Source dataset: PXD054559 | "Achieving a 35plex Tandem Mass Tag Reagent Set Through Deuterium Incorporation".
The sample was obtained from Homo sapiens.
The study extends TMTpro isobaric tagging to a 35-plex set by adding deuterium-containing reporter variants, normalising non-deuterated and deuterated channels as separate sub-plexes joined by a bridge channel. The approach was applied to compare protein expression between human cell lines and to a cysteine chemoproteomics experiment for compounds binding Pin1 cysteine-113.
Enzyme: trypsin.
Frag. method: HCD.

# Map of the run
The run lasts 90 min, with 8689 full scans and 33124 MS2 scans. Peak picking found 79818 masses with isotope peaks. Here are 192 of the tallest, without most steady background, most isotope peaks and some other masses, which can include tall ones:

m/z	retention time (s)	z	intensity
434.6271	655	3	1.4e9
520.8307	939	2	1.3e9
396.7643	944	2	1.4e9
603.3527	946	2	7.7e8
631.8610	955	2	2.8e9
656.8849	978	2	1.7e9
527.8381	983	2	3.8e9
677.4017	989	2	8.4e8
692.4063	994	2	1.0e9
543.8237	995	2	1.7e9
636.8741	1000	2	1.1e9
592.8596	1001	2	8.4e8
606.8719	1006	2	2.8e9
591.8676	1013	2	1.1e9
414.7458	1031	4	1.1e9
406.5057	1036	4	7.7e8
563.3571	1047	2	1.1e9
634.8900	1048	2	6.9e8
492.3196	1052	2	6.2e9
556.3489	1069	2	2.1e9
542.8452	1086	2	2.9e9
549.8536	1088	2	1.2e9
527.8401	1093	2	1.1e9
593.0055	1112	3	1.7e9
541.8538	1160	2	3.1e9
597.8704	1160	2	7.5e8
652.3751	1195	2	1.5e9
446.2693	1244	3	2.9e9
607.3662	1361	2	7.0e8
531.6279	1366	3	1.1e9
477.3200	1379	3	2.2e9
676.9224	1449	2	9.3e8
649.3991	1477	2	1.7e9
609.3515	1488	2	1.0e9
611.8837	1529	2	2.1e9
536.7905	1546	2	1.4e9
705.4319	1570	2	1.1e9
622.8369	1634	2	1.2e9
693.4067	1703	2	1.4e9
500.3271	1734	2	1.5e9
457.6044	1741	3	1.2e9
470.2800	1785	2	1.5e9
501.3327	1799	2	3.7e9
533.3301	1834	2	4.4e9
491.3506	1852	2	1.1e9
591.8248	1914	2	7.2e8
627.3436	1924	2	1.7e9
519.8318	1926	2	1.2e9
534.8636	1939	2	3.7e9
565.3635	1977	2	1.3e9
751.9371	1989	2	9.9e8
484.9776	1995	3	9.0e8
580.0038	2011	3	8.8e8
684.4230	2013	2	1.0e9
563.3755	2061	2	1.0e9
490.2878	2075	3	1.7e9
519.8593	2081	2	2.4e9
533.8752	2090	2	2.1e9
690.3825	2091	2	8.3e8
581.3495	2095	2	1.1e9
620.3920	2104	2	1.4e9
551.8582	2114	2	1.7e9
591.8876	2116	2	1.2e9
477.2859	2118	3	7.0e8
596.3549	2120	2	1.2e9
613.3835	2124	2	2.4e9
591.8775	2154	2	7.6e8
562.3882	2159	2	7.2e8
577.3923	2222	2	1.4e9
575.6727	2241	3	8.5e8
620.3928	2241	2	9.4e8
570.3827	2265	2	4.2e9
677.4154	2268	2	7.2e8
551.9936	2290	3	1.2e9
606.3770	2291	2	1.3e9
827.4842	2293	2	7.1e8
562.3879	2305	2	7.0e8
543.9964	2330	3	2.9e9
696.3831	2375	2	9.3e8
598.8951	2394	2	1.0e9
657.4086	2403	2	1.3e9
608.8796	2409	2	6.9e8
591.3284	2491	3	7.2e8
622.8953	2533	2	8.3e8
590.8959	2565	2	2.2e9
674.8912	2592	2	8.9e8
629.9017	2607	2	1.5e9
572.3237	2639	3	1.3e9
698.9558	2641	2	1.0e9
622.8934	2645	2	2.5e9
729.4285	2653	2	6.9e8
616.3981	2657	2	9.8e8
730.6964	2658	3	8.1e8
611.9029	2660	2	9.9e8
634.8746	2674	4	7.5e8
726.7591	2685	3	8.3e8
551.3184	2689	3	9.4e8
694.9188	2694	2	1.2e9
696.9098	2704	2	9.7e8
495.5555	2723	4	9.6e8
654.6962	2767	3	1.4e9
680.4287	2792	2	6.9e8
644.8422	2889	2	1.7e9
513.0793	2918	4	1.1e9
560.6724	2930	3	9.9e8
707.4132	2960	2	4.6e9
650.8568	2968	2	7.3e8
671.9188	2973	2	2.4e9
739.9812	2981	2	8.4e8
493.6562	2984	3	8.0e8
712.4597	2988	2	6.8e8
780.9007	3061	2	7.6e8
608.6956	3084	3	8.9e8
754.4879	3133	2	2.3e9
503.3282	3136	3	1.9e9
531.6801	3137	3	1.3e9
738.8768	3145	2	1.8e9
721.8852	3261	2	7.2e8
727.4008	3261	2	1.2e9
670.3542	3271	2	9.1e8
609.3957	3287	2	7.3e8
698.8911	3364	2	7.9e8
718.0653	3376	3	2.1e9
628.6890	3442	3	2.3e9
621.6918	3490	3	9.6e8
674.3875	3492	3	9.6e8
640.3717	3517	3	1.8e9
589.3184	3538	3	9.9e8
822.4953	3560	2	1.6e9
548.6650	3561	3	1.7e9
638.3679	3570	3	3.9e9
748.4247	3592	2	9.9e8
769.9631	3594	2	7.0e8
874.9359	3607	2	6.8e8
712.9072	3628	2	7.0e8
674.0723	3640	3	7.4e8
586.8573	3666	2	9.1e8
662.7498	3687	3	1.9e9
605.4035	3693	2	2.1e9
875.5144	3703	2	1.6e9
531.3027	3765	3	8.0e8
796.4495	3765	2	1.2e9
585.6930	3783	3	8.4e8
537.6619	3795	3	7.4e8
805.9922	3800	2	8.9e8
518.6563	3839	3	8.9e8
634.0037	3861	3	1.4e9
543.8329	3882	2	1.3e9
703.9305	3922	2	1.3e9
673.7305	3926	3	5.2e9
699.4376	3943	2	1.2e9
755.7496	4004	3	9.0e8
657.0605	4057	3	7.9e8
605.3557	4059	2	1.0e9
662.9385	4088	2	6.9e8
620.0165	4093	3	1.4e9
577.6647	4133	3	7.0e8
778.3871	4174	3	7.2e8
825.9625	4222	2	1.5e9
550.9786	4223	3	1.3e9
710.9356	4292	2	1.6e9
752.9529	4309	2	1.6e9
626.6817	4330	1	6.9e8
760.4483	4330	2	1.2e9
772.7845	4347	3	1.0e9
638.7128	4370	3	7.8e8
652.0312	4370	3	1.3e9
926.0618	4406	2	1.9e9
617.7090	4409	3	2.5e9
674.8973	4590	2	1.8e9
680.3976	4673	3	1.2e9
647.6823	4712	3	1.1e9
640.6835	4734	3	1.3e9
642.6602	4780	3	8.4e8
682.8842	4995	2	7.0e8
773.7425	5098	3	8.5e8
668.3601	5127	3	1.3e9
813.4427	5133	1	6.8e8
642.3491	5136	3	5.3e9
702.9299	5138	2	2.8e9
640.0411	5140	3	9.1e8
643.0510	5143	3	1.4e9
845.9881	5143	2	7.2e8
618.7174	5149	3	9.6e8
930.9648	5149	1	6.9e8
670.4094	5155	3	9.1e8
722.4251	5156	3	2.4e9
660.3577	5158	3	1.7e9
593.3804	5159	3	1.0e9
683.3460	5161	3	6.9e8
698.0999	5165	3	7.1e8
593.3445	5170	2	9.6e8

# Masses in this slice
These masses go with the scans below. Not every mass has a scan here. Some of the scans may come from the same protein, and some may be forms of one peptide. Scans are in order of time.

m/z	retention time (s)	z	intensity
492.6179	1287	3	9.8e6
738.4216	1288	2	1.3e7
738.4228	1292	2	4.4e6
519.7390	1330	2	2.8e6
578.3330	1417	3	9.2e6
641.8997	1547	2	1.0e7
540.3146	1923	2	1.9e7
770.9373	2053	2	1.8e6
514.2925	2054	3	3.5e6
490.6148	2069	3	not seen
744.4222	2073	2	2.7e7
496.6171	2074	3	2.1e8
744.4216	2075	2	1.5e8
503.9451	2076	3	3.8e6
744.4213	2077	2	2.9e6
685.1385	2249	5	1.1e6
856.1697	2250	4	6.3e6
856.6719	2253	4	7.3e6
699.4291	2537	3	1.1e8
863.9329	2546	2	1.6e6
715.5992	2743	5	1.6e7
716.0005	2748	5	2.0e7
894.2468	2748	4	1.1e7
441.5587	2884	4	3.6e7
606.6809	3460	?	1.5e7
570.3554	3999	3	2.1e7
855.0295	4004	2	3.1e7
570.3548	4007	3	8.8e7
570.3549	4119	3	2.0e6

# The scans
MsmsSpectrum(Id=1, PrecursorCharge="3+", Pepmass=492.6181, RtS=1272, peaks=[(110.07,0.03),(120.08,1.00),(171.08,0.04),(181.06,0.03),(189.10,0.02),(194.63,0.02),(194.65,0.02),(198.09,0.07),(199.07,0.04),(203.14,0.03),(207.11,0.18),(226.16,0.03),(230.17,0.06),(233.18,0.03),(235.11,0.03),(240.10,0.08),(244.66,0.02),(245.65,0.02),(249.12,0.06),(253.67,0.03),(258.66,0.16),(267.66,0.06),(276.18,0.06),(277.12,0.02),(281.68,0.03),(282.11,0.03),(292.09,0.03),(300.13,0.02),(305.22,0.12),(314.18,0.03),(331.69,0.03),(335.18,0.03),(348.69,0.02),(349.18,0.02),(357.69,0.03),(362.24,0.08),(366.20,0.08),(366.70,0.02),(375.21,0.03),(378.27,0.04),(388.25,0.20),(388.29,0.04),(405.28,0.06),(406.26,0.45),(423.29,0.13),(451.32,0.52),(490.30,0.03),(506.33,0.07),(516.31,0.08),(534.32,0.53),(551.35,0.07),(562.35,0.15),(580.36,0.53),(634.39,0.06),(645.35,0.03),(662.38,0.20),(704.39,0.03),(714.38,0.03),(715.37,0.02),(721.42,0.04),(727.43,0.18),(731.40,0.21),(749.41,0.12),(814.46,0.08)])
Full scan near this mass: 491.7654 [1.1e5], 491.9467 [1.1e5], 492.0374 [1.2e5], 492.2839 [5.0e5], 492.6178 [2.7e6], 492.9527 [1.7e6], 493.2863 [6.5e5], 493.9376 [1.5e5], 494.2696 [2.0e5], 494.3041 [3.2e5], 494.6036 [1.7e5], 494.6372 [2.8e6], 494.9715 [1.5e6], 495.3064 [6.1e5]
Candidate: (tmtpro)-TQQSFEK(tmtpro)
Estimated confidence: secure
Not ruled out: -
Fragment annotation:
| m/z | ion |
|---|---|
| 120.08 | immonium F |
| 534.32 | b2 |
| 580.36 | y2 |
| 451.32 | y1 |
| 406.26 | b1 |
| 731.40 | b4-18 |
| 662.38 | b3 |
| 207.11 | internal SF-28 |
| 727.43 | y3 |
| 562.35 | y2-18 |
| 749.41 | b4 |
| 305.22 | whole tag |
| 814.46 | y4 |
| 516.31 | b2-18 |
| 506.33 | a2 |
| 249.12 | internal FE-28 |
| 634.39 | a3 |
| 721.42 | a4 |
| 378.27 | a1 |
| 281.68 | y2-18^2+ |
| 645.35 | b3-17 |
| 226.16 | y1^2+ |
| 235.11 | internal SF |
| 277.12 | internal FE |

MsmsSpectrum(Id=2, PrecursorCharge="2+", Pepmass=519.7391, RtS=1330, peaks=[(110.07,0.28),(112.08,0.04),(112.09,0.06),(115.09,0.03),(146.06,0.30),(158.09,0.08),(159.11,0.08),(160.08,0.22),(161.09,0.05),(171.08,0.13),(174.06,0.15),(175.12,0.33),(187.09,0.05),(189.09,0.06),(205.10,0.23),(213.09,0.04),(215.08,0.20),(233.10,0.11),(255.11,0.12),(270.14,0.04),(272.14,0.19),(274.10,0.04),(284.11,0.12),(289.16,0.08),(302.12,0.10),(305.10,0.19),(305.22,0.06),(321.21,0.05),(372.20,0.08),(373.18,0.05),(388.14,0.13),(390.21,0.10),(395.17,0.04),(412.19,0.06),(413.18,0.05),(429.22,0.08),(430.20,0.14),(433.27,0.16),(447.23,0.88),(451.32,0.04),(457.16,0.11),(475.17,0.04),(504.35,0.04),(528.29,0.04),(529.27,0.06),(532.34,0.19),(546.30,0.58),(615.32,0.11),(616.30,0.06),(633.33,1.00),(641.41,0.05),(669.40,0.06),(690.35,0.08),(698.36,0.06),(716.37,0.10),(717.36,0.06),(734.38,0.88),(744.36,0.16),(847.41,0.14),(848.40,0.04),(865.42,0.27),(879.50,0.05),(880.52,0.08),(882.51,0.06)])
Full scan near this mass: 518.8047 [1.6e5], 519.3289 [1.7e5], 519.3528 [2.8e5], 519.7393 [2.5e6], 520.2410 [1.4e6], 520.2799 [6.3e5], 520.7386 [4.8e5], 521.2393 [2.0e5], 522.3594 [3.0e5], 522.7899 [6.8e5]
Candidate: (ac)-MMTSVGTNR
Estimated confidence: secure
Not ruled out: -
Fragment annotation:
| m/z | ion |
|---|---|
| 633.33 | y6 |
| 447.23 | y4 |
| 734.38 | y7 |
| 546.30 | y5 |
| 175.12 | y1 |
| 146.06 | a1 |
| 865.42 | y8 |
| 205.10 | internal MT-28 |
| 215.08 | internal MT-18 |
| 305.10 | b2 |
| 272.14 | y2-17 |
| 174.06 | b1 |
| 430.20 | y4-17 |
| 847.41 | y8-18 |
| 388.14 | b3-18 |
| 171.08 | internal TS-18 |
| 233.10 | internal MT |
| 615.32 | y6-18 |
| 390.21 | y3 |
| 716.37 | y7-18 |
| 289.16 | y2 |
| 429.22 | y4-18 |
| 372.20 | y3-18 |
| 158.09 | y1-17 |
| 189.09 | internal TS |
| 529.27 | y5-17 |
| 112.09 | immonium R-17 |
| 717.36 | y7-17 |
| 616.30 | y6-17 |
| 373.18 | y3-17 |
| 161.09 | internal TS-28 |
| 475.17 | b4-18 |
| 528.29 | y5-18 |
| 848.40 | y8-17 |

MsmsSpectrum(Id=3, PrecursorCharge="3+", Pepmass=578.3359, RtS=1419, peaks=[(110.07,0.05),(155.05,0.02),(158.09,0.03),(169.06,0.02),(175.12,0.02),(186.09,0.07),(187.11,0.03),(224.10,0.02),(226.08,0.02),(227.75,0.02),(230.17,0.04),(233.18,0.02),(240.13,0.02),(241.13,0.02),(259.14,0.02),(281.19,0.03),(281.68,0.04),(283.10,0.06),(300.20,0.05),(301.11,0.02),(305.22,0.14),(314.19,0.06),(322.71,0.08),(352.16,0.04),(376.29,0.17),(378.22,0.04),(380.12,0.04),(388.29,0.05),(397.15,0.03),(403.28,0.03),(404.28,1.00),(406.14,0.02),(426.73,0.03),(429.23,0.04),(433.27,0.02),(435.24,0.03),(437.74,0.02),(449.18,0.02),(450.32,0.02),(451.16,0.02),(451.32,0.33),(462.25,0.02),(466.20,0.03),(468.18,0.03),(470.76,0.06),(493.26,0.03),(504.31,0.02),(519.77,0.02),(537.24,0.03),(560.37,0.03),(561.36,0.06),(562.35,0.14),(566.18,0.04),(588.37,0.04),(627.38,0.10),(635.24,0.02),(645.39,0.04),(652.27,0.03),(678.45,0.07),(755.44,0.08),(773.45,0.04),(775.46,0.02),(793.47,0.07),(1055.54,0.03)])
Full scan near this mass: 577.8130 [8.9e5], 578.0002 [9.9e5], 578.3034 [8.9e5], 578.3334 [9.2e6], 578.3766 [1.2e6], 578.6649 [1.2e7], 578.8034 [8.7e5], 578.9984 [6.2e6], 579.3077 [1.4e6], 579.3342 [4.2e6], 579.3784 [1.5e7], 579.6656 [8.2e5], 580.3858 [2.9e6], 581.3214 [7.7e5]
Candidate: none found

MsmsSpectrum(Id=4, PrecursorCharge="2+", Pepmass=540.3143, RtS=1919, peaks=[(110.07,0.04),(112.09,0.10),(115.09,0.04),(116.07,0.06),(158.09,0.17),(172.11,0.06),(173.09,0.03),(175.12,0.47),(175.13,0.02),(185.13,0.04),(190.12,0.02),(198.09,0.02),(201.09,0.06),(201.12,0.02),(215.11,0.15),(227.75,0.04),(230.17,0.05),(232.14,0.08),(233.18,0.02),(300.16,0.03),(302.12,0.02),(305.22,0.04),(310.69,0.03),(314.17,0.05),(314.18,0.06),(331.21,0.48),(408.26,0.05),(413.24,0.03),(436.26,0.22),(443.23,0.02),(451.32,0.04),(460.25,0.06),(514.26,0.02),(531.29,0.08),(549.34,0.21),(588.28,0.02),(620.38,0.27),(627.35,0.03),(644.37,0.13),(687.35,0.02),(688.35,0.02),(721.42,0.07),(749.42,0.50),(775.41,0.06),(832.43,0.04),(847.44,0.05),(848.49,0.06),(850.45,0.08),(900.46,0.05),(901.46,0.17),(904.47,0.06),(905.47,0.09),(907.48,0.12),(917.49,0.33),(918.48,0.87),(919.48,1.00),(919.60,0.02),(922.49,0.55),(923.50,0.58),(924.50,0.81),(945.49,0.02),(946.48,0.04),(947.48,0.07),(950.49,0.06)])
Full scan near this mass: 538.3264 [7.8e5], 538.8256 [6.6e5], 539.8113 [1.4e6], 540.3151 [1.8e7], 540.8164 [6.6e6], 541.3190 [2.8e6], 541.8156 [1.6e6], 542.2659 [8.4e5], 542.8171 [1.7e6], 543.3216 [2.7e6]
Candidate: (tmtpro)-MLAEVGR
Estimated confidence: secure
Not ruled out: -
Fragment annotation:
| m/z | ion |
|---|---|
| 749.42 | b4 |
| 331.21 | y3 |
| 175.12 | y1 |
| 620.38 | b3 |
| 436.26 | b1 |
| 549.34 | b2 |
| 158.09 | y1-17 |
| 215.11 | y2-17 |
| 644.37 | y6 |
| 112.09 | immonium R-17 |
| 531.29 | y5 |
| 232.14 | y2 |
| 721.42 | a4 |
| 848.49 | b5 |
| 460.25 | y4 |
| 314.18 | y3-17 |
| 314.17 | internal LAE |
| 408.26 | a1 |
| 305.22 | whole tag |
| 413.24 | internal LAEV |
| 300.16 | internal AEV |
| 627.35 | y6-17 |
| 443.23 | y4-17 |
| 514.26 | y5-17 |

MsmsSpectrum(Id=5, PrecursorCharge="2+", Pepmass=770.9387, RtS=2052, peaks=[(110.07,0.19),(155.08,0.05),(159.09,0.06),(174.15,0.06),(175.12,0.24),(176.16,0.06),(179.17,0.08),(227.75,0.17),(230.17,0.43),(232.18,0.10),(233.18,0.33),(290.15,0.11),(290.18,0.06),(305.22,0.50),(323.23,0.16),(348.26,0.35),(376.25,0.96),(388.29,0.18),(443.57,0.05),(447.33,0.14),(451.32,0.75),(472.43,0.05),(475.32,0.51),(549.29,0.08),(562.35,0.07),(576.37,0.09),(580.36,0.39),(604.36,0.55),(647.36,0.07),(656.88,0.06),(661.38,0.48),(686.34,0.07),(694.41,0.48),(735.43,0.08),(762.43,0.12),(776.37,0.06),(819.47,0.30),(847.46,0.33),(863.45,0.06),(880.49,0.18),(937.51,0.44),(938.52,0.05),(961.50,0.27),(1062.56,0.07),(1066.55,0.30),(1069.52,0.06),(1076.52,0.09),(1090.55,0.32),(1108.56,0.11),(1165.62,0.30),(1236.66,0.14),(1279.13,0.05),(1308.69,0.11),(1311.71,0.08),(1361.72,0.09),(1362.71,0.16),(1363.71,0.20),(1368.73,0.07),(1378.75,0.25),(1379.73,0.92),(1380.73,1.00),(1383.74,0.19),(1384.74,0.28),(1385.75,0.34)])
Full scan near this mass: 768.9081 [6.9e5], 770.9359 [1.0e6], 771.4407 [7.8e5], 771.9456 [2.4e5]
Candidate: (tmtpro)-AVEGWNEK(tmtpro)
Estimated confidence: secure
Not ruled out: -
Fragment annotation:
| m/z | ion |
|---|---|
| 376.25 | b1 |
| 451.32 | y1 |
| 604.36 | b3 |
| 475.32 | b2 |
| 305.22 | whole tag |
| 661.38 | b4 |
| 694.41 | y3 |
| 937.51 | y5 |
| 580.36 | y2 |
| 348.26 | a1 |
| 847.46 | b5 |
| 1090.55 | b7 |
| 1066.55 | y6 |
| 1165.62 | y7 |
| 819.47 | a5 |
| 961.50 | b6 |
| 880.49 | y4 |
| 447.33 | a2 |
| 762.43 | p-17^2+ |
| 576.37 | a3 |
| 1062.56 | a7 |
| 562.35 | y2-18 |
| 863.45 | y4-17 |
| 159.09 | immonium W |

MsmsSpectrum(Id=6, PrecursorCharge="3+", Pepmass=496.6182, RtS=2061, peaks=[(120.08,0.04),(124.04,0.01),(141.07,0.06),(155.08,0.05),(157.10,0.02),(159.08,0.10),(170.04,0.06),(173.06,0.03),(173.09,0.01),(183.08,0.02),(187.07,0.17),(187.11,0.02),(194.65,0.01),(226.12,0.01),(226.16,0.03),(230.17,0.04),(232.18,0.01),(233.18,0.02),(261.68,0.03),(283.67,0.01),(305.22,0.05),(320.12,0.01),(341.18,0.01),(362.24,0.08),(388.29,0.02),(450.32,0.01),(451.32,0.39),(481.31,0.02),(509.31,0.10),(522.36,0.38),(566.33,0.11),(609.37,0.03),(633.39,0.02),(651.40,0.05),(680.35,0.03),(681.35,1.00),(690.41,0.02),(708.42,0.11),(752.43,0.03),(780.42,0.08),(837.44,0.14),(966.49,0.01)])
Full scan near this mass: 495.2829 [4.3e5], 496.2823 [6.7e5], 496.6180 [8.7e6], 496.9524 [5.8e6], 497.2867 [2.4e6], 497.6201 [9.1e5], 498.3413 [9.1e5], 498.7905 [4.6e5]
Candidate: (tmtpro)-GFGDVGEAK(tmtpro)
Estimated confidence: secure
Not ruled out: -
Fragment annotation:
| m/z | ion |
|---|---|
| 681.35 | b4 |
| 451.32 | y1 |
| 522.36 | y2 |
| 187.07 | internal GE |
| 837.44 | b6 |
| 708.42 | y4 |
| 566.33 | b3 |
| 159.08 | internal GE-28 |
| 509.31 | b2 |
| 362.24 | b1 |
| 780.42 | b5 |
| 305.22 | whole tag |
| 651.40 | y3 |
| 120.08 | immonium F |
| 173.06 | internal GD |
| 752.43 | a5 |
| 226.16 | y1^2+ |
| 261.68 | y2^2+ |
| 481.31 | a2 |
| 690.41 | y4-18 |
| 157.10 | internal VG |
| 633.39 | y3-18 |
| 320.12 | internal FGD |
| 966.49 | b7 |

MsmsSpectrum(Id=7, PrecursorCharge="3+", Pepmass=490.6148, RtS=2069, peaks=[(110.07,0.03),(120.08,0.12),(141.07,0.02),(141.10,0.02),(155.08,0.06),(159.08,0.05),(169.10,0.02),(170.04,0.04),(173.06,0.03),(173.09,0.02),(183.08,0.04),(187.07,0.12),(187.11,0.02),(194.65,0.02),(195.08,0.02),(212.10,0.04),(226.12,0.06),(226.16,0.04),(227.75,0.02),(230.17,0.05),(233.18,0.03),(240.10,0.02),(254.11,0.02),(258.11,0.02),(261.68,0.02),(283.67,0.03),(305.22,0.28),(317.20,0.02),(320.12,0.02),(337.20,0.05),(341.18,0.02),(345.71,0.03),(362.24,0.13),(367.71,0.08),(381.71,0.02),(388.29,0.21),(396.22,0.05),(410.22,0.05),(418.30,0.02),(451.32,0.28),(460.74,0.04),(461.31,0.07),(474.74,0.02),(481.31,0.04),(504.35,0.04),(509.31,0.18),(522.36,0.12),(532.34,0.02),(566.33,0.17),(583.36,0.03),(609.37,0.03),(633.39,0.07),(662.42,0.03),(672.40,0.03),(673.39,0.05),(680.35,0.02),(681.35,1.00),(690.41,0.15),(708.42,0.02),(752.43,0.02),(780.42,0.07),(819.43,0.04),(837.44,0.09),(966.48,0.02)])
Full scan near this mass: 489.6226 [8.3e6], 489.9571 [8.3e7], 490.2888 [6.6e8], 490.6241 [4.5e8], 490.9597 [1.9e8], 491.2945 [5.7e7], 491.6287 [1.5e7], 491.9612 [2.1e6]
Against scan 6, this peptide measures about 18.01 Da lighter. Shared peaks include scan 6's b3, b4, b5, b6, y1, y1^2+, y2 and y2^2+. Shifted by that mass: that scan's y3 to 633.39, y4 to 690.41.
Candidate: (tmtpro)-GFGDVGE(-h2o)AK(tmtpro)
Estimated confidence: probable
Not ruled out: -
Fragment annotation:
| m/z | ion |
|---|---|
| 681.35 | b4 |
| 305.22 | whole tag |
| 451.32 | y1 |
| 509.31 | b2 |
| 566.33 | b3 |
| 690.41 | y4 |
| 362.24 | b1 |
| 522.36 | y2 |
| 120.08 | immonium F |
| 837.44 | b6 |
| 780.42 | b5 |
| 633.39 | y3 |
| 155.08 | internal E(-h2o)A-28 |
| 673.39 | y4-17 |
| 337.20 | y4-17^2+ |
| 504.35 | y2-18 |
| 819.43 | b6-18 |
| 481.31 | a2 |
| 183.08 | internal E(-h2o)A |
| 226.16 | y1^2+ |
| 173.06 | internal GD |
| 345.71 | y4^2+ |
| 672.40 | y4-18 |
| 752.43 | a5 |
| 261.68 | y2^2+ |
| 240.10 | internal GE(-h2o)A |
| 317.20 | y3^2+ |
| 320.12 | internal FGD |

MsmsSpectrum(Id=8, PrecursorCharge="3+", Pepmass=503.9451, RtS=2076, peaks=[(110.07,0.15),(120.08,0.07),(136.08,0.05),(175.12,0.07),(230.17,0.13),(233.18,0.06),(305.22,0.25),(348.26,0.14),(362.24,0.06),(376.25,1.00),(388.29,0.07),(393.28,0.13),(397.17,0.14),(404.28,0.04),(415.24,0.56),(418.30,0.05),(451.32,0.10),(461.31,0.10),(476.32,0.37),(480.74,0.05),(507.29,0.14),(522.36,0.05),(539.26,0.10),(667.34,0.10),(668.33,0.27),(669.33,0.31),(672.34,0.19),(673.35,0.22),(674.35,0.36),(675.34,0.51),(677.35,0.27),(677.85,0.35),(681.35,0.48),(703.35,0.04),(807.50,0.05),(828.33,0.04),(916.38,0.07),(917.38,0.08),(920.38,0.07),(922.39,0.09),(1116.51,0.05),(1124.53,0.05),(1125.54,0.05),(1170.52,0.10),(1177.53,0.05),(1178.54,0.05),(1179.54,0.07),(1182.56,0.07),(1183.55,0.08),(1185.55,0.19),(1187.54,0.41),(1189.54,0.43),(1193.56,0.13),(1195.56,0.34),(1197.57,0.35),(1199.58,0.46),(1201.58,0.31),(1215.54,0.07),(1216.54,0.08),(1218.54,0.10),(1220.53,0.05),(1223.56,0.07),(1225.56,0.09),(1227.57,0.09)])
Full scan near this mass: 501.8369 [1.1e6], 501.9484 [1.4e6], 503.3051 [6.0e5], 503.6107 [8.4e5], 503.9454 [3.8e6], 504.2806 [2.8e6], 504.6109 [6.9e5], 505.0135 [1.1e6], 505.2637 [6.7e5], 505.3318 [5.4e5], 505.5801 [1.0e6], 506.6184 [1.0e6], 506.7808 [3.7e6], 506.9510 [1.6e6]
Candidate: no confident match

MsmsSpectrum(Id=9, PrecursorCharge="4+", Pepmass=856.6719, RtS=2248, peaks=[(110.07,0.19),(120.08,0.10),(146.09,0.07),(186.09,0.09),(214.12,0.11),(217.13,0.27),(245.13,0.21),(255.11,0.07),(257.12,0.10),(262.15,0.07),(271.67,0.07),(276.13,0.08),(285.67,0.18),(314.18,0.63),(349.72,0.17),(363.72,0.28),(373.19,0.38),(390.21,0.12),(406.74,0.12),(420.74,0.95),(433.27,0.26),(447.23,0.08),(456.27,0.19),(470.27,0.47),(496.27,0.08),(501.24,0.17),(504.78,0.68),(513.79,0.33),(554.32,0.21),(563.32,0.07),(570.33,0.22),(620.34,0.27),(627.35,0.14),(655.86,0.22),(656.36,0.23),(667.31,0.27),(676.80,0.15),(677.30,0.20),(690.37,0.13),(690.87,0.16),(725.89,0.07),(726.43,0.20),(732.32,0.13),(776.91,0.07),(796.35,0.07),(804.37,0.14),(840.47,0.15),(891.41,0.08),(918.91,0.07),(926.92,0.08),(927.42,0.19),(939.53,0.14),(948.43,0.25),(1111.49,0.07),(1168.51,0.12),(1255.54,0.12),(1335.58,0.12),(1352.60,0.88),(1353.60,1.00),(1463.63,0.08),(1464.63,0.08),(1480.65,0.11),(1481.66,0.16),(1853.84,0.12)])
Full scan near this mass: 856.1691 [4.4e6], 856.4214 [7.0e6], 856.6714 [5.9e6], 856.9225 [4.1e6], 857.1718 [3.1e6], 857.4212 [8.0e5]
Candidate: (tmtpro)-QHGVNVSVNASATPFQQPSGYGSHGYNTGR selected as M+2
Estimated confidence: probable
Not ruled out: -
Fragment annotation:
| m/z | ion |
|---|---|
| 1353.60 | y13 M+1 |
| 420.74 | b5^2+ |
| 1352.60 | y13 |
| 504.78 | b7-18^2+ |
| 314.18 | b3^2+ |
| 470.27 | b6^2+ |
| 373.19 | internal PFQ |
| 513.79 | b7^2+ |
| 363.72 | b4^2+ |
| 217.13 | internal PF-28 |
| 620.34 | b9^2+ |
| 667.31 | y6 |
| 433.27 | b1 |
| 948.43 | y9 |
| 656.36 | b10^2+ M+1 |
| 655.86 | b10^2+ |
| 570.33 | b2 |
| 554.32 | b8-18^2+ |
| 245.13 | internal PF |
| 726.43 | b4 |
| 677.30 | y13^2+ M+1 |
| 110.07 | immonium H |
| 927.42 | y17^2+ M+1 |
| 285.67 | b2^2+ |
| 501.24 | internal PFQQ |
| 690.87 | b11-17^2+ |
| 1481.66 | y14 M+1 |
| 676.80 | y13^2+ |
| 840.47 | b5 |
| 804.37 | y7 |
| 627.35 | b3 |
| 939.53 | b6 |
| 690.37 | b11-18^2+ |
| 732.32 | y14-17^2+ |
| 1255.54 | y12 |
| 1168.51 | y11 |
| 1335.58 | y13-17 |
| 1480.65 | y14 |
| 214.12 | internal VN |
| 120.08 | immonium F |
| 257.12 | internal QQ |
| 186.09 | internal NA |
| 1464.63 | y14-17 M+1 |
| 447.23 | y4 |
| 276.13 | internal FQ |
| 891.41 | y8 |
| 1463.63 | y14-17 |
| 926.92 | y17^2+ |
| 796.35 | y15-17^2+ |
| 563.32 | b8^2+ |
| 1111.49 | y10 |
| 776.91 | b13-17^2+ |
| 725.89 | b12-18^2+ |

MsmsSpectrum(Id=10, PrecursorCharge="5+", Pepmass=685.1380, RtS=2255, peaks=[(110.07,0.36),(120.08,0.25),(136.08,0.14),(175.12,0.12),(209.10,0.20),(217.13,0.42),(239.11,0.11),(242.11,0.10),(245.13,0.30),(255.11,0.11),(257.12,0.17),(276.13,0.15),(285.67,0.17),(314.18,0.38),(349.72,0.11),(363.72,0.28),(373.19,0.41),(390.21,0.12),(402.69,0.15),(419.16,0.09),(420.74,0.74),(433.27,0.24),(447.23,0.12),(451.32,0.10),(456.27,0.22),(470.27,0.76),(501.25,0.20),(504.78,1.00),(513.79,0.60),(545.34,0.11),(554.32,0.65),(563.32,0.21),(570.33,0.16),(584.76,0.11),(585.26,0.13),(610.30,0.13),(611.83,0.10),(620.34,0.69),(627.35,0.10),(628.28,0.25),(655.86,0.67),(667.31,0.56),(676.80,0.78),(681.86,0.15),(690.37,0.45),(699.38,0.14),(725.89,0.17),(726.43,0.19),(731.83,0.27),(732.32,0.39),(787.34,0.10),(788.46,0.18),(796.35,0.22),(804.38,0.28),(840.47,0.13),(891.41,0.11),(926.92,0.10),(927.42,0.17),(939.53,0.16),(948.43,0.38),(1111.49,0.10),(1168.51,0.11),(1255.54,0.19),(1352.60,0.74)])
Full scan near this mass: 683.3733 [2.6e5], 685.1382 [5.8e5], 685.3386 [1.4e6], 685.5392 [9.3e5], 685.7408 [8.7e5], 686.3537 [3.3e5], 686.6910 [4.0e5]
Candidate: (tmtpro)-QHGVNVSVNASATPFQQPSGYGSHGYNTGR
Estimated confidence: secure
Not ruled out: -
Fragment annotation:
| m/z | ion |
|---|---|
| 504.78 | b7-18^2+ |
| 676.80 | y13^2+ |
| 470.27 | b6^2+ |
| 1352.60 | y13 |
| 420.74 | b5^2+ |
| 620.34 | b9^2+ |
| 655.86 | b10^2+ |
| 554.32 | b8-18^2+ |
| 513.79 | b7^2+ |
| 667.31 | y6 |
| 690.37 | b11-18^2+ |
| 217.13 | internal PF-28 |
| 373.19 | internal PFQ |
| 732.32 | y14-17^2+ |
| 314.18 | b3^2+ |
| 948.43 | y9 |
| 110.07 | immonium H |
| 245.13 | internal PF |
| 804.38 | y7 |
| 363.72 | b4^2+ |
| 731.83 | y14-18^2+ |
| 628.28 | y12^2+ |
| 120.08 | immonium F |
| 433.27 | b1 |
| 796.35 | y15-17^2+ |
| 563.32 | b8^2+ |
| 501.25 | internal PFQQ |
| 726.43 | b4 |
| 1255.54 | y12 |
| 927.42 | y17^2+ M+1 |
| 725.89 | b12-18^2+ |
| 285.67 | b2^2+ |
| 257.12 | internal QQ |
| 570.33 | b2 |
| 939.53 | b6 |
| 402.69 | y7^2+ |
| 276.13 | internal FQ |
| 136.08 | immonium Y |
| 699.38 | b11^2+ |
| 610.30 | y5 |
| 585.26 | y11^2+ M+1 |
| 840.47 | b5 |
| 175.12 | y1 |
| 447.23 | y4 |
| 891.41 | y8 |
| 1168.51 | y11 |
| 584.76 | y11^2+ |
| 787.34 | y7-17 |
| 242.11 | internal PSG |
| 627.35 | b3 |
| 611.83 | b9-17^2+ |
| 1111.49 | y10 |
| 926.92 | y17^2+ |

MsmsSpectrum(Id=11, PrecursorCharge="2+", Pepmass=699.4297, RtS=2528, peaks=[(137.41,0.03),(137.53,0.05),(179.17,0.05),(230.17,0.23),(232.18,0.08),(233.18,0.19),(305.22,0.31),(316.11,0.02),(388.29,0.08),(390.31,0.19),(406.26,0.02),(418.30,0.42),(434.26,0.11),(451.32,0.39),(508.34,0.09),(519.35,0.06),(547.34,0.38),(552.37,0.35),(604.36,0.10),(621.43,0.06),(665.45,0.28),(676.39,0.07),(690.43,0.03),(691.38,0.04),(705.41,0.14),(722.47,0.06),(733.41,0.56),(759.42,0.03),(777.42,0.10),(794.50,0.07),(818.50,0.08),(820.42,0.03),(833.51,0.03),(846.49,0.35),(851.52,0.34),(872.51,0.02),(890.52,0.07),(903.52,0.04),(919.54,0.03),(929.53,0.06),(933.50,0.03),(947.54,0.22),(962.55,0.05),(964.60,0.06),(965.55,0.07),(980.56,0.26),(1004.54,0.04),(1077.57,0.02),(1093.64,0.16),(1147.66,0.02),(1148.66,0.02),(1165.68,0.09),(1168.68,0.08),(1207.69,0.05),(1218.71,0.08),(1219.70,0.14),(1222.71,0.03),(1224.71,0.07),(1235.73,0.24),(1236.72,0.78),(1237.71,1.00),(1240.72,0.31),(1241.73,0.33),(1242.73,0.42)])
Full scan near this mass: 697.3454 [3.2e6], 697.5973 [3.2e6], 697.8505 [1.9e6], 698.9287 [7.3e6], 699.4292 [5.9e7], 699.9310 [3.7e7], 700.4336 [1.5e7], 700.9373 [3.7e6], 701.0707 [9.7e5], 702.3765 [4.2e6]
Candidate: (tmtpro)-LEGELTK(tmtpro)
Estimated confidence: probable
Not ruled out: -
Fragment annotation:
| m/z | ion |
|---|---|
| 733.41 | b4 |
| 418.30 | b1 |
| 451.32 | y1 |
| 547.34 | b2 |
| 552.37 | y2 |
| 846.49 | b5 |
| 851.52 | y5 |
| 305.22 | whole tag |
| 665.45 | y3 |
| 980.56 | y6 |
| 947.54 | b6 |
| 390.31 | a1 |
| 705.41 | a4 |
| 604.36 | b3 |
| 818.50 | a5 |
| 794.50 | y4 |
| 519.35 | a2 |
| 929.53 | b6-18 |
| 962.55 | y6-18 |
| 919.54 | a6 |
| 690.43 | p-18^2+ |
| 833.51 | y5-18 |
| 316.11 | internal EGE |

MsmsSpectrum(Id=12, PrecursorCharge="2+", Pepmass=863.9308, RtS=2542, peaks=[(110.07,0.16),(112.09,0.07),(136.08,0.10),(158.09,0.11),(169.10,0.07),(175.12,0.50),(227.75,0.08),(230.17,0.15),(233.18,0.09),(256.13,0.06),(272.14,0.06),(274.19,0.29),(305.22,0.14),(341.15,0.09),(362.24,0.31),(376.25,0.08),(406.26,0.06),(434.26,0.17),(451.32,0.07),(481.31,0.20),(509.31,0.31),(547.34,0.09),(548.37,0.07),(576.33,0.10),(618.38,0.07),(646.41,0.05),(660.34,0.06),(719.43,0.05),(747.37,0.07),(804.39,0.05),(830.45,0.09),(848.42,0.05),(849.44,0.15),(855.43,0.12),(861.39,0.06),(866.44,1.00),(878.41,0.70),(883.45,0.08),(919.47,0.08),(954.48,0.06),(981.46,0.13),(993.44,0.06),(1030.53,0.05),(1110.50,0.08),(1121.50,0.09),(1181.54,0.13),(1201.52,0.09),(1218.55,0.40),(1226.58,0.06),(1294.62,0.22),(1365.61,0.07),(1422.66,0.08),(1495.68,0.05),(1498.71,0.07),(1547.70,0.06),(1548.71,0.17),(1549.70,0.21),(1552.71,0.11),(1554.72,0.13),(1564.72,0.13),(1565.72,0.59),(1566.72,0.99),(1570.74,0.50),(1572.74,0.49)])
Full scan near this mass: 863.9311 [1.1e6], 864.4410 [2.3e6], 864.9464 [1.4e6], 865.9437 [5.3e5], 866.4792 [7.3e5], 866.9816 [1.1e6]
Candidate: (tmtpro)-GFPGADMSGSLNNR
Estimated confidence: secure
Not ruled out: -
Fragment annotation:
| m/z | ion |
|---|---|
| 878.41 | y8 |
| 175.12 | y1 |
| 1218.55 | y12 |
| 509.31 | b2 |
| 362.24 | b1 |
| 481.31 | a2 |
| 849.44 | b6 |
| 305.22 | whole tag |
| 158.09 | y1-17 |
| 1121.50 | y11 |
| 1201.52 | y12-17 |
| 341.15 | internal PGAD |
| 747.37 | y7 |
| 1365.61 | y13 |
| 112.09 | immonium R-17 |
| 993.44 | y9 |
| 861.39 | y8-17 |
| 272.14 | y2-17 |
| 660.34 | y6 |

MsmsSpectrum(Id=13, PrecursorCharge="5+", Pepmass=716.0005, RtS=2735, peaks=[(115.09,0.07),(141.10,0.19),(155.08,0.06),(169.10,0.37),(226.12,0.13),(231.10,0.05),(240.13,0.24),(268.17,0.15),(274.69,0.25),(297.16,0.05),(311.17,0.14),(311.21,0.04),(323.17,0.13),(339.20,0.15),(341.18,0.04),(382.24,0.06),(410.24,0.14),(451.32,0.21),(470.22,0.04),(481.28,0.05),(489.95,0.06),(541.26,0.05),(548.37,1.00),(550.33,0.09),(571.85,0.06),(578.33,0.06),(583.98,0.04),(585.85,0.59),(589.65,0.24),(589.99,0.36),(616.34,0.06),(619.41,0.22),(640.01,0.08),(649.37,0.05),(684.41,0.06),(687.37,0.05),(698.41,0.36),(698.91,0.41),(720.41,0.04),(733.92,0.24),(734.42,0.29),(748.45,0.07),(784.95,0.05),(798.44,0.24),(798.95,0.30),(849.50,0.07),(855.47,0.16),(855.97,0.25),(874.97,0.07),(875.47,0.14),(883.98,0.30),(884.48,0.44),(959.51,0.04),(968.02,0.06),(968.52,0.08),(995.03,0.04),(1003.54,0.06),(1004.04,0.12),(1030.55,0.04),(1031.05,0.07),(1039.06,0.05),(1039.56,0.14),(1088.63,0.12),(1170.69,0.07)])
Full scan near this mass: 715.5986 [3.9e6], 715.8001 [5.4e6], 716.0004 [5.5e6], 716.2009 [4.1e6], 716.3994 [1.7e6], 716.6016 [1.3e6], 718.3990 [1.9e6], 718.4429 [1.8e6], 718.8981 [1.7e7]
Candidate: (tmtpro)-ALQRPSAAAPQAENGPAAAPAVAAPAATEAPK(tmtpro) selected as M+2
Estimated confidence: secure
Not ruled out: -
Fragment annotation:
| m/z | ion |
|---|---|
| 548.37 | y2 |
| 585.85 | b9^2+ |
| 884.48 | b15^2+ M+1 |
| 698.91 | b11^2+ M+1 |
| 169.10 | internal AP |
| 698.41 | b11^2+ |
| 798.95 | b13^2+ M+1 |
| 883.98 | b15^2+ |
| 734.42 | b12^2+ M+1 |
| 855.97 | b14^2+ M+1 |
| 274.69 | y2^2+ |
| 240.13 | internal AAP |
| 733.92 | b12^2+ |
| 798.44 | b13^2+ |
| 619.41 | y3 |
| 451.32 | y1 |
| 141.10 | internal AP-28 |
| 855.47 | b14^2+ |
| 268.17 | internal PAV |
| 339.20 | internal APAV |
| 311.17 | internal AAAP |
| 875.47 | b15-17^2+ |
| 1039.56 | b19^2+ M+1 |
| 410.24 | internal PAVAA |
| 226.12 | internal PQ |
| 1004.04 | b18^2+ M+1 |
| 1088.63 | y8 |
| 550.33 | b8^2+ |
| 968.52 | b17^2+ M+1 |
| 1170.69 | b9 |
| 748.45 | y4 |
| 849.50 | y5 |
| 874.97 | b15-18^2+ |
| 1031.05 | b19-17^2+ M+1 |
| 968.02 | b17^2+ |
| 1003.54 | b18^2+ |
| 155.08 | internal GP |
| 1039.06 | b19^2+ |
| 541.26 | internal PAATEA |
| 231.10 | internal TE |
| 784.95 | y14^2+ |
| 297.16 | internal APQ |
| 959.51 | b17-17^2+ |
| 995.03 | b18-17^2+ |
| 341.18 | internal PAAT |
| 470.22 | internal PAATE |
| 1030.55 | b19-17^2+ |

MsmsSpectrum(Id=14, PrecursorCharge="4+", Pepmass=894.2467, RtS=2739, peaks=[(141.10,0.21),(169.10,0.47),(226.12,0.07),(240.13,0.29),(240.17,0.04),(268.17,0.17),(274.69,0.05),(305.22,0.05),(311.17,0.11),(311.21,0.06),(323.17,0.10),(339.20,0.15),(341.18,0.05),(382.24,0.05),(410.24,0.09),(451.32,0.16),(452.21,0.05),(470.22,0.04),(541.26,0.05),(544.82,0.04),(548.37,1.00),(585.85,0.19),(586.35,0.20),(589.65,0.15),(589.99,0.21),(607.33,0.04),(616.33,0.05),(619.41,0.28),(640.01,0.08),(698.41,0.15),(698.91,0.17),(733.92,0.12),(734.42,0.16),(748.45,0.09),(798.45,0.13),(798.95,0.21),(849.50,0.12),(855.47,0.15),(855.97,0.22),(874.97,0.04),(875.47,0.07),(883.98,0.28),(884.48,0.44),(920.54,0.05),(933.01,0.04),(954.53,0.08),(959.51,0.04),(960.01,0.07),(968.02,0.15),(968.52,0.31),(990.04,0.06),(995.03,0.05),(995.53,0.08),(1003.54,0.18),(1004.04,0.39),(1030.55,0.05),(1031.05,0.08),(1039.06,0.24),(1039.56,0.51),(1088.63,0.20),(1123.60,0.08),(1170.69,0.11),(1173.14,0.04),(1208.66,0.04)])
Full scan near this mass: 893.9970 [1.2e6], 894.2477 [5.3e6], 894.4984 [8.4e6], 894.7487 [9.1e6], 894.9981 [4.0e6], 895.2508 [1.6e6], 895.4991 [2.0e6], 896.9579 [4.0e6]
Candidate: (tmtpro)-ALQRPSAAAPQAENGPAAAPAVAAPAATEAPK(tmtpro)
Estimated confidence: secure
Not ruled out: -
Fragment annotation:
| m/z | ion |
|---|---|
| 548.37 | y2 |
| 1039.56 | b19^2+ M+1 |
| 169.10 | internal AP |
| 884.48 | b15^2+ M+1 |
| 1004.04 | b18^2+ M+1 |
| 968.52 | b17^2+ M+1 |
| 240.13 | internal AAP |
| 619.41 | y3 |
| 883.98 | b15^2+ |
| 1039.06 | b19^2+ |
| 855.97 | b14^2+ M+1 |
| 141.10 | internal AP-28 |
| 798.95 | b13^2+ M+1 |
| 1088.63 | y8 |
| 586.35 | b9^2+ M+1 |
| 585.85 | b9^2+ |
| 1003.54 | b18^2+ |
| 698.91 | b11^2+ M+1 |
| 268.17 | internal PAV |
| 734.42 | b12^2+ M+1 |
| 451.32 | y1 |
| 698.41 | b11^2+ |
| 855.47 | b14^2+ |
| 339.20 | internal APAV |
| 968.02 | b17^2+ |
| 798.45 | b13^2+ |
| 733.92 | b12^2+ |
| 849.50 | y5 |
| 311.17 | internal AAAP |
| 1170.69 | b9 |
| 748.45 | y4 |
| 410.24 | internal PAVAA |
| 1031.05 | b19-17^2+ M+1 |
| 995.53 | b18-17^2+ M+1 |
| 960.01 | b17-17^2+ M+1 |
| 875.47 | b15-17^2+ |
| 226.12 | internal PQ |
| 990.04 | y19^2+ |
| 541.26 | internal PAATEA |
| 1030.55 | b19-17^2+ |
| 341.18 | internal PAAT |
| 274.69 | y2^2+ |
| 995.03 | b18-17^2+ |
| 920.54 | y6 |
| 305.22 | whole tag |
| 470.22 | internal PAATE |
| 959.51 | b17-17^2+ |
| 874.97 | b15-18^2+ |
| 544.82 | y8^2+ |

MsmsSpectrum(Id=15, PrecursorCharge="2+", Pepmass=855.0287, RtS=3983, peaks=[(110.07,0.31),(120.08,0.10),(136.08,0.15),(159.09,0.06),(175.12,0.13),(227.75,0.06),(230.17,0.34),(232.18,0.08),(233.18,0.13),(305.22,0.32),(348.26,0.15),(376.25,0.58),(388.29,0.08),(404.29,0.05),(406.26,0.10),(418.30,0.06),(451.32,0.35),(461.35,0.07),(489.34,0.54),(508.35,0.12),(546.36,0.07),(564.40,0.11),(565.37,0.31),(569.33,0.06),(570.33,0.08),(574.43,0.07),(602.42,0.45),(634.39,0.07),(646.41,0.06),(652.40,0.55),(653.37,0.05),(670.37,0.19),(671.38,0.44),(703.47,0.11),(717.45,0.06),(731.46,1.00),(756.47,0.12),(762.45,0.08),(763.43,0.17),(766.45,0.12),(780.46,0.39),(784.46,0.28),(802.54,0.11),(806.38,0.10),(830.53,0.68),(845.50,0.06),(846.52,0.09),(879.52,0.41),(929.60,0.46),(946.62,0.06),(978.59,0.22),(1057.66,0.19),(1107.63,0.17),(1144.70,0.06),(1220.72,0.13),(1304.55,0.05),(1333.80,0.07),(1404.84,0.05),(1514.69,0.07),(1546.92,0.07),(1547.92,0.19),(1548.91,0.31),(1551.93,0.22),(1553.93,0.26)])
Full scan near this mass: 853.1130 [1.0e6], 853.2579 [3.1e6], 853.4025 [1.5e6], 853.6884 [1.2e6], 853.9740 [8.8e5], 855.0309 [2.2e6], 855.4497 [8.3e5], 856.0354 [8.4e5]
Candidate: (tmtpro)-ALLEVVQSGGK(tmtpro)
Estimated confidence: secure
Not ruled out: -
Fragment annotation:
| m/z | ion |
|---|---|
| 731.46 | b4 |
| 830.53 | b5 |
| 376.25 | b1 |
| 652.40 | y4 |
| 489.34 | b2 |
| 929.60 | b6 |
| 602.42 | b3 |
| 879.52 | y6 |
| 780.46 | y5 |
| 451.32 | y1 |
| 305.22 | whole tag |
| 565.37 | y3 |
| 978.59 | y7 |
| 1057.66 | b7 |
| 1107.63 | y8 |
| 763.43 | y5-17 |
| 348.26 | a1 |
| 1220.72 | y9 |
| 508.35 | y2 |
| 802.54 | a5 |
| 703.47 | a4 |
| 846.52 | p-17^2+ |
| 762.45 | y5-18 |
| 1333.80 | y10 |
| 634.39 | y4-18 |
| 461.35 | a2 |
| 574.43 | a3 |
| 1144.70 | b8 |

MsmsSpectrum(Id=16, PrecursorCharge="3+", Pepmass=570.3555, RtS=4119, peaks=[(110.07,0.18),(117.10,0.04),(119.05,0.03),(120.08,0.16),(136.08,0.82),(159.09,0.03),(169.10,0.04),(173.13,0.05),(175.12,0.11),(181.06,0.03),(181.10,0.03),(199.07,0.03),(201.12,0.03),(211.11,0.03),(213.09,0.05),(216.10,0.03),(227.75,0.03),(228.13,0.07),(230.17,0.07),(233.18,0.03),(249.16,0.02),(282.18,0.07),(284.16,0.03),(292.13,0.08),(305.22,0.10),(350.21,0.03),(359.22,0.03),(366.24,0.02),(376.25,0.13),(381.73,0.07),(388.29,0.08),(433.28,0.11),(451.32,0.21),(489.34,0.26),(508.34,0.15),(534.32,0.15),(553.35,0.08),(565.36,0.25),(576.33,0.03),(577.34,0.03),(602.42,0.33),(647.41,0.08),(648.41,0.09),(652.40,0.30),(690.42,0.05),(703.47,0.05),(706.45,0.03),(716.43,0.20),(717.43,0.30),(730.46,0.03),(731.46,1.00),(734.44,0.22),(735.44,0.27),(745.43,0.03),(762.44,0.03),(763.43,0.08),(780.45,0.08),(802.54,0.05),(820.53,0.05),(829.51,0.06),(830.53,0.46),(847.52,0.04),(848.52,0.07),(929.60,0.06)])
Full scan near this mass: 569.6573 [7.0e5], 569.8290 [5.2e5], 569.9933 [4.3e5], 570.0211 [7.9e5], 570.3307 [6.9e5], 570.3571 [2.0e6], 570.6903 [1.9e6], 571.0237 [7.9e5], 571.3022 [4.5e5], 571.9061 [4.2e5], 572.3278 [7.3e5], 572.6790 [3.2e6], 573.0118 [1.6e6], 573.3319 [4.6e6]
The same neutral mass as scan 15, at another charge, but 2 min later. Recurring here: that scan's b4, b5, b6, y1, y2, y3, y4 and y5.
Candidate: (tmtpro)-ALLEVVQSGGK(tmtpro)
Estimated confidence: secure
Not ruled out: -
Fragment annotation:
| m/z | ion |
|---|---|
| 731.46 | b4 |
| 830.53 | b5 |
| 602.42 | b3 |
| 652.40 | y4 |
| 489.34 | b2 |
| 565.36 | y3 |
| 451.32 | y1 |
| 508.34 | y2 |
| 376.25 | b1 |
| 305.22 | whole tag |
| 763.43 | y5-17 |
| 780.45 | y5 |
| 228.13 | internal VQ |
| 381.73 | y5-18^2+ |
| 929.60 | b6 |
| 703.47 | a4 |
| 802.54 | a5 |
| 216.10 | internal QS |
| 762.44 | y5-18 |

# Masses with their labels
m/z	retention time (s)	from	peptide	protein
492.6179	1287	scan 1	(tmtpro)-TQQSFEK(tmtpro)	UBAP2L
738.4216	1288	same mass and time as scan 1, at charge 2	(tmtpro)-TQQSFEK(tmtpro)	UBAP2L
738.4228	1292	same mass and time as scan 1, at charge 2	(tmtpro)-TQQSFEK(tmtpro)	UBAP2L
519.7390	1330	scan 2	(ac)-MMTSVGTNR	UBAP2L
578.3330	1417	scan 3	no label	-
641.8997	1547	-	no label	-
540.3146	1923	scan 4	(tmtpro)-MLAEVGR	METTL13
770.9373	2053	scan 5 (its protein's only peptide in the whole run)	(tmtpro)-AVEGWNEK(tmtpro)	UVSSA (rests on one peptide)
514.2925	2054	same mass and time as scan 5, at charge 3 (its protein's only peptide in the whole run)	(tmtpro)-AVEGWNEK(tmtpro)	UVSSA (rests on one peptide)
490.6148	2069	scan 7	(tmtpro)-GFGDVGE(-h2o)AK(tmtpro)	UBAP2L
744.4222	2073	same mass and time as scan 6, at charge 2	(tmtpro)-GFGDVGEAK(tmtpro)	UBAP2L
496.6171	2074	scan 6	(tmtpro)-GFGDVGEAK(tmtpro)	UBAP2L
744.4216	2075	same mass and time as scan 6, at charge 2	(tmtpro)-GFGDVGEAK(tmtpro)	UBAP2L
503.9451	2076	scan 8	no label	-
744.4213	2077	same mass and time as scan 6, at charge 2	(tmtpro)-GFGDVGEAK(tmtpro)	UBAP2L
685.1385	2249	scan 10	(tmtpro)-QHGVNVSVNASATPFQQPSGYGSHGYNTGR	a variant or close relative of UBAP2L
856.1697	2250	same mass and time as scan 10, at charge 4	(tmtpro)-QHGVNVSVNASATPFQQPSGYGSHGYNTGR	a variant or close relative of UBAP2L
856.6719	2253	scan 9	(tmtpro)-QHGVNVSVNASATPFQQPSGYGSHGYNTGR selected as M+2	a variant or close relative of UBAP2L
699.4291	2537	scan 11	(tmtpro)-LEGELTK(tmtpro)	SART3
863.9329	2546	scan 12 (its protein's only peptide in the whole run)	(tmtpro)-GFPGADMSGSLNNR	ZDHHC23 (rests on one peptide)
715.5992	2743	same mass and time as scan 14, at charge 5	(tmtpro)-ALQRPSAAAPQAENGPAAAPAVAAPAATEAPK(tmtpro)	SART3
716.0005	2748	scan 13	(tmtpro)-ALQRPSAAAPQAENGPAAAPAVAAPAATEAPK(tmtpro) selected as M+2	SART3
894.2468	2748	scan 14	(tmtpro)-ALQRPSAAAPQAENGPAAAPAVAAPAATEAPK(tmtpro)	SART3
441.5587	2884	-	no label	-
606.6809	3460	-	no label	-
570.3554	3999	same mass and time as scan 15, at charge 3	(tmtpro)-ALLEVVQSGGK(tmtpro)	PSMA7 (or a close relative)
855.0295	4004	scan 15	(tmtpro)-ALLEVVQSGGK(tmtpro)	PSMA7 (or a close relative)
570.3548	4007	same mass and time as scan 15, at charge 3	(tmtpro)-ALLEVVQSGGK(tmtpro)	PSMA7 (or a close relative)
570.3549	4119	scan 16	(tmtpro)-ALLEVVQSGGK(tmtpro)	PSMA7 (or a close relative)

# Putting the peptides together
- Scans 1, 2, 6, 7, 9 and 10: 4 peptides of Ubiquitin-associated protein 2-like (UBAP2L, Q14157) or of its close relatives.
- Scans 11, 13 and 14: 2 peptides of Spliceosome associated factor 3, U4/U6 recycling protein (SART3, Q15020). These scans cover residues 124-130 and 919-950 of its 963 residues.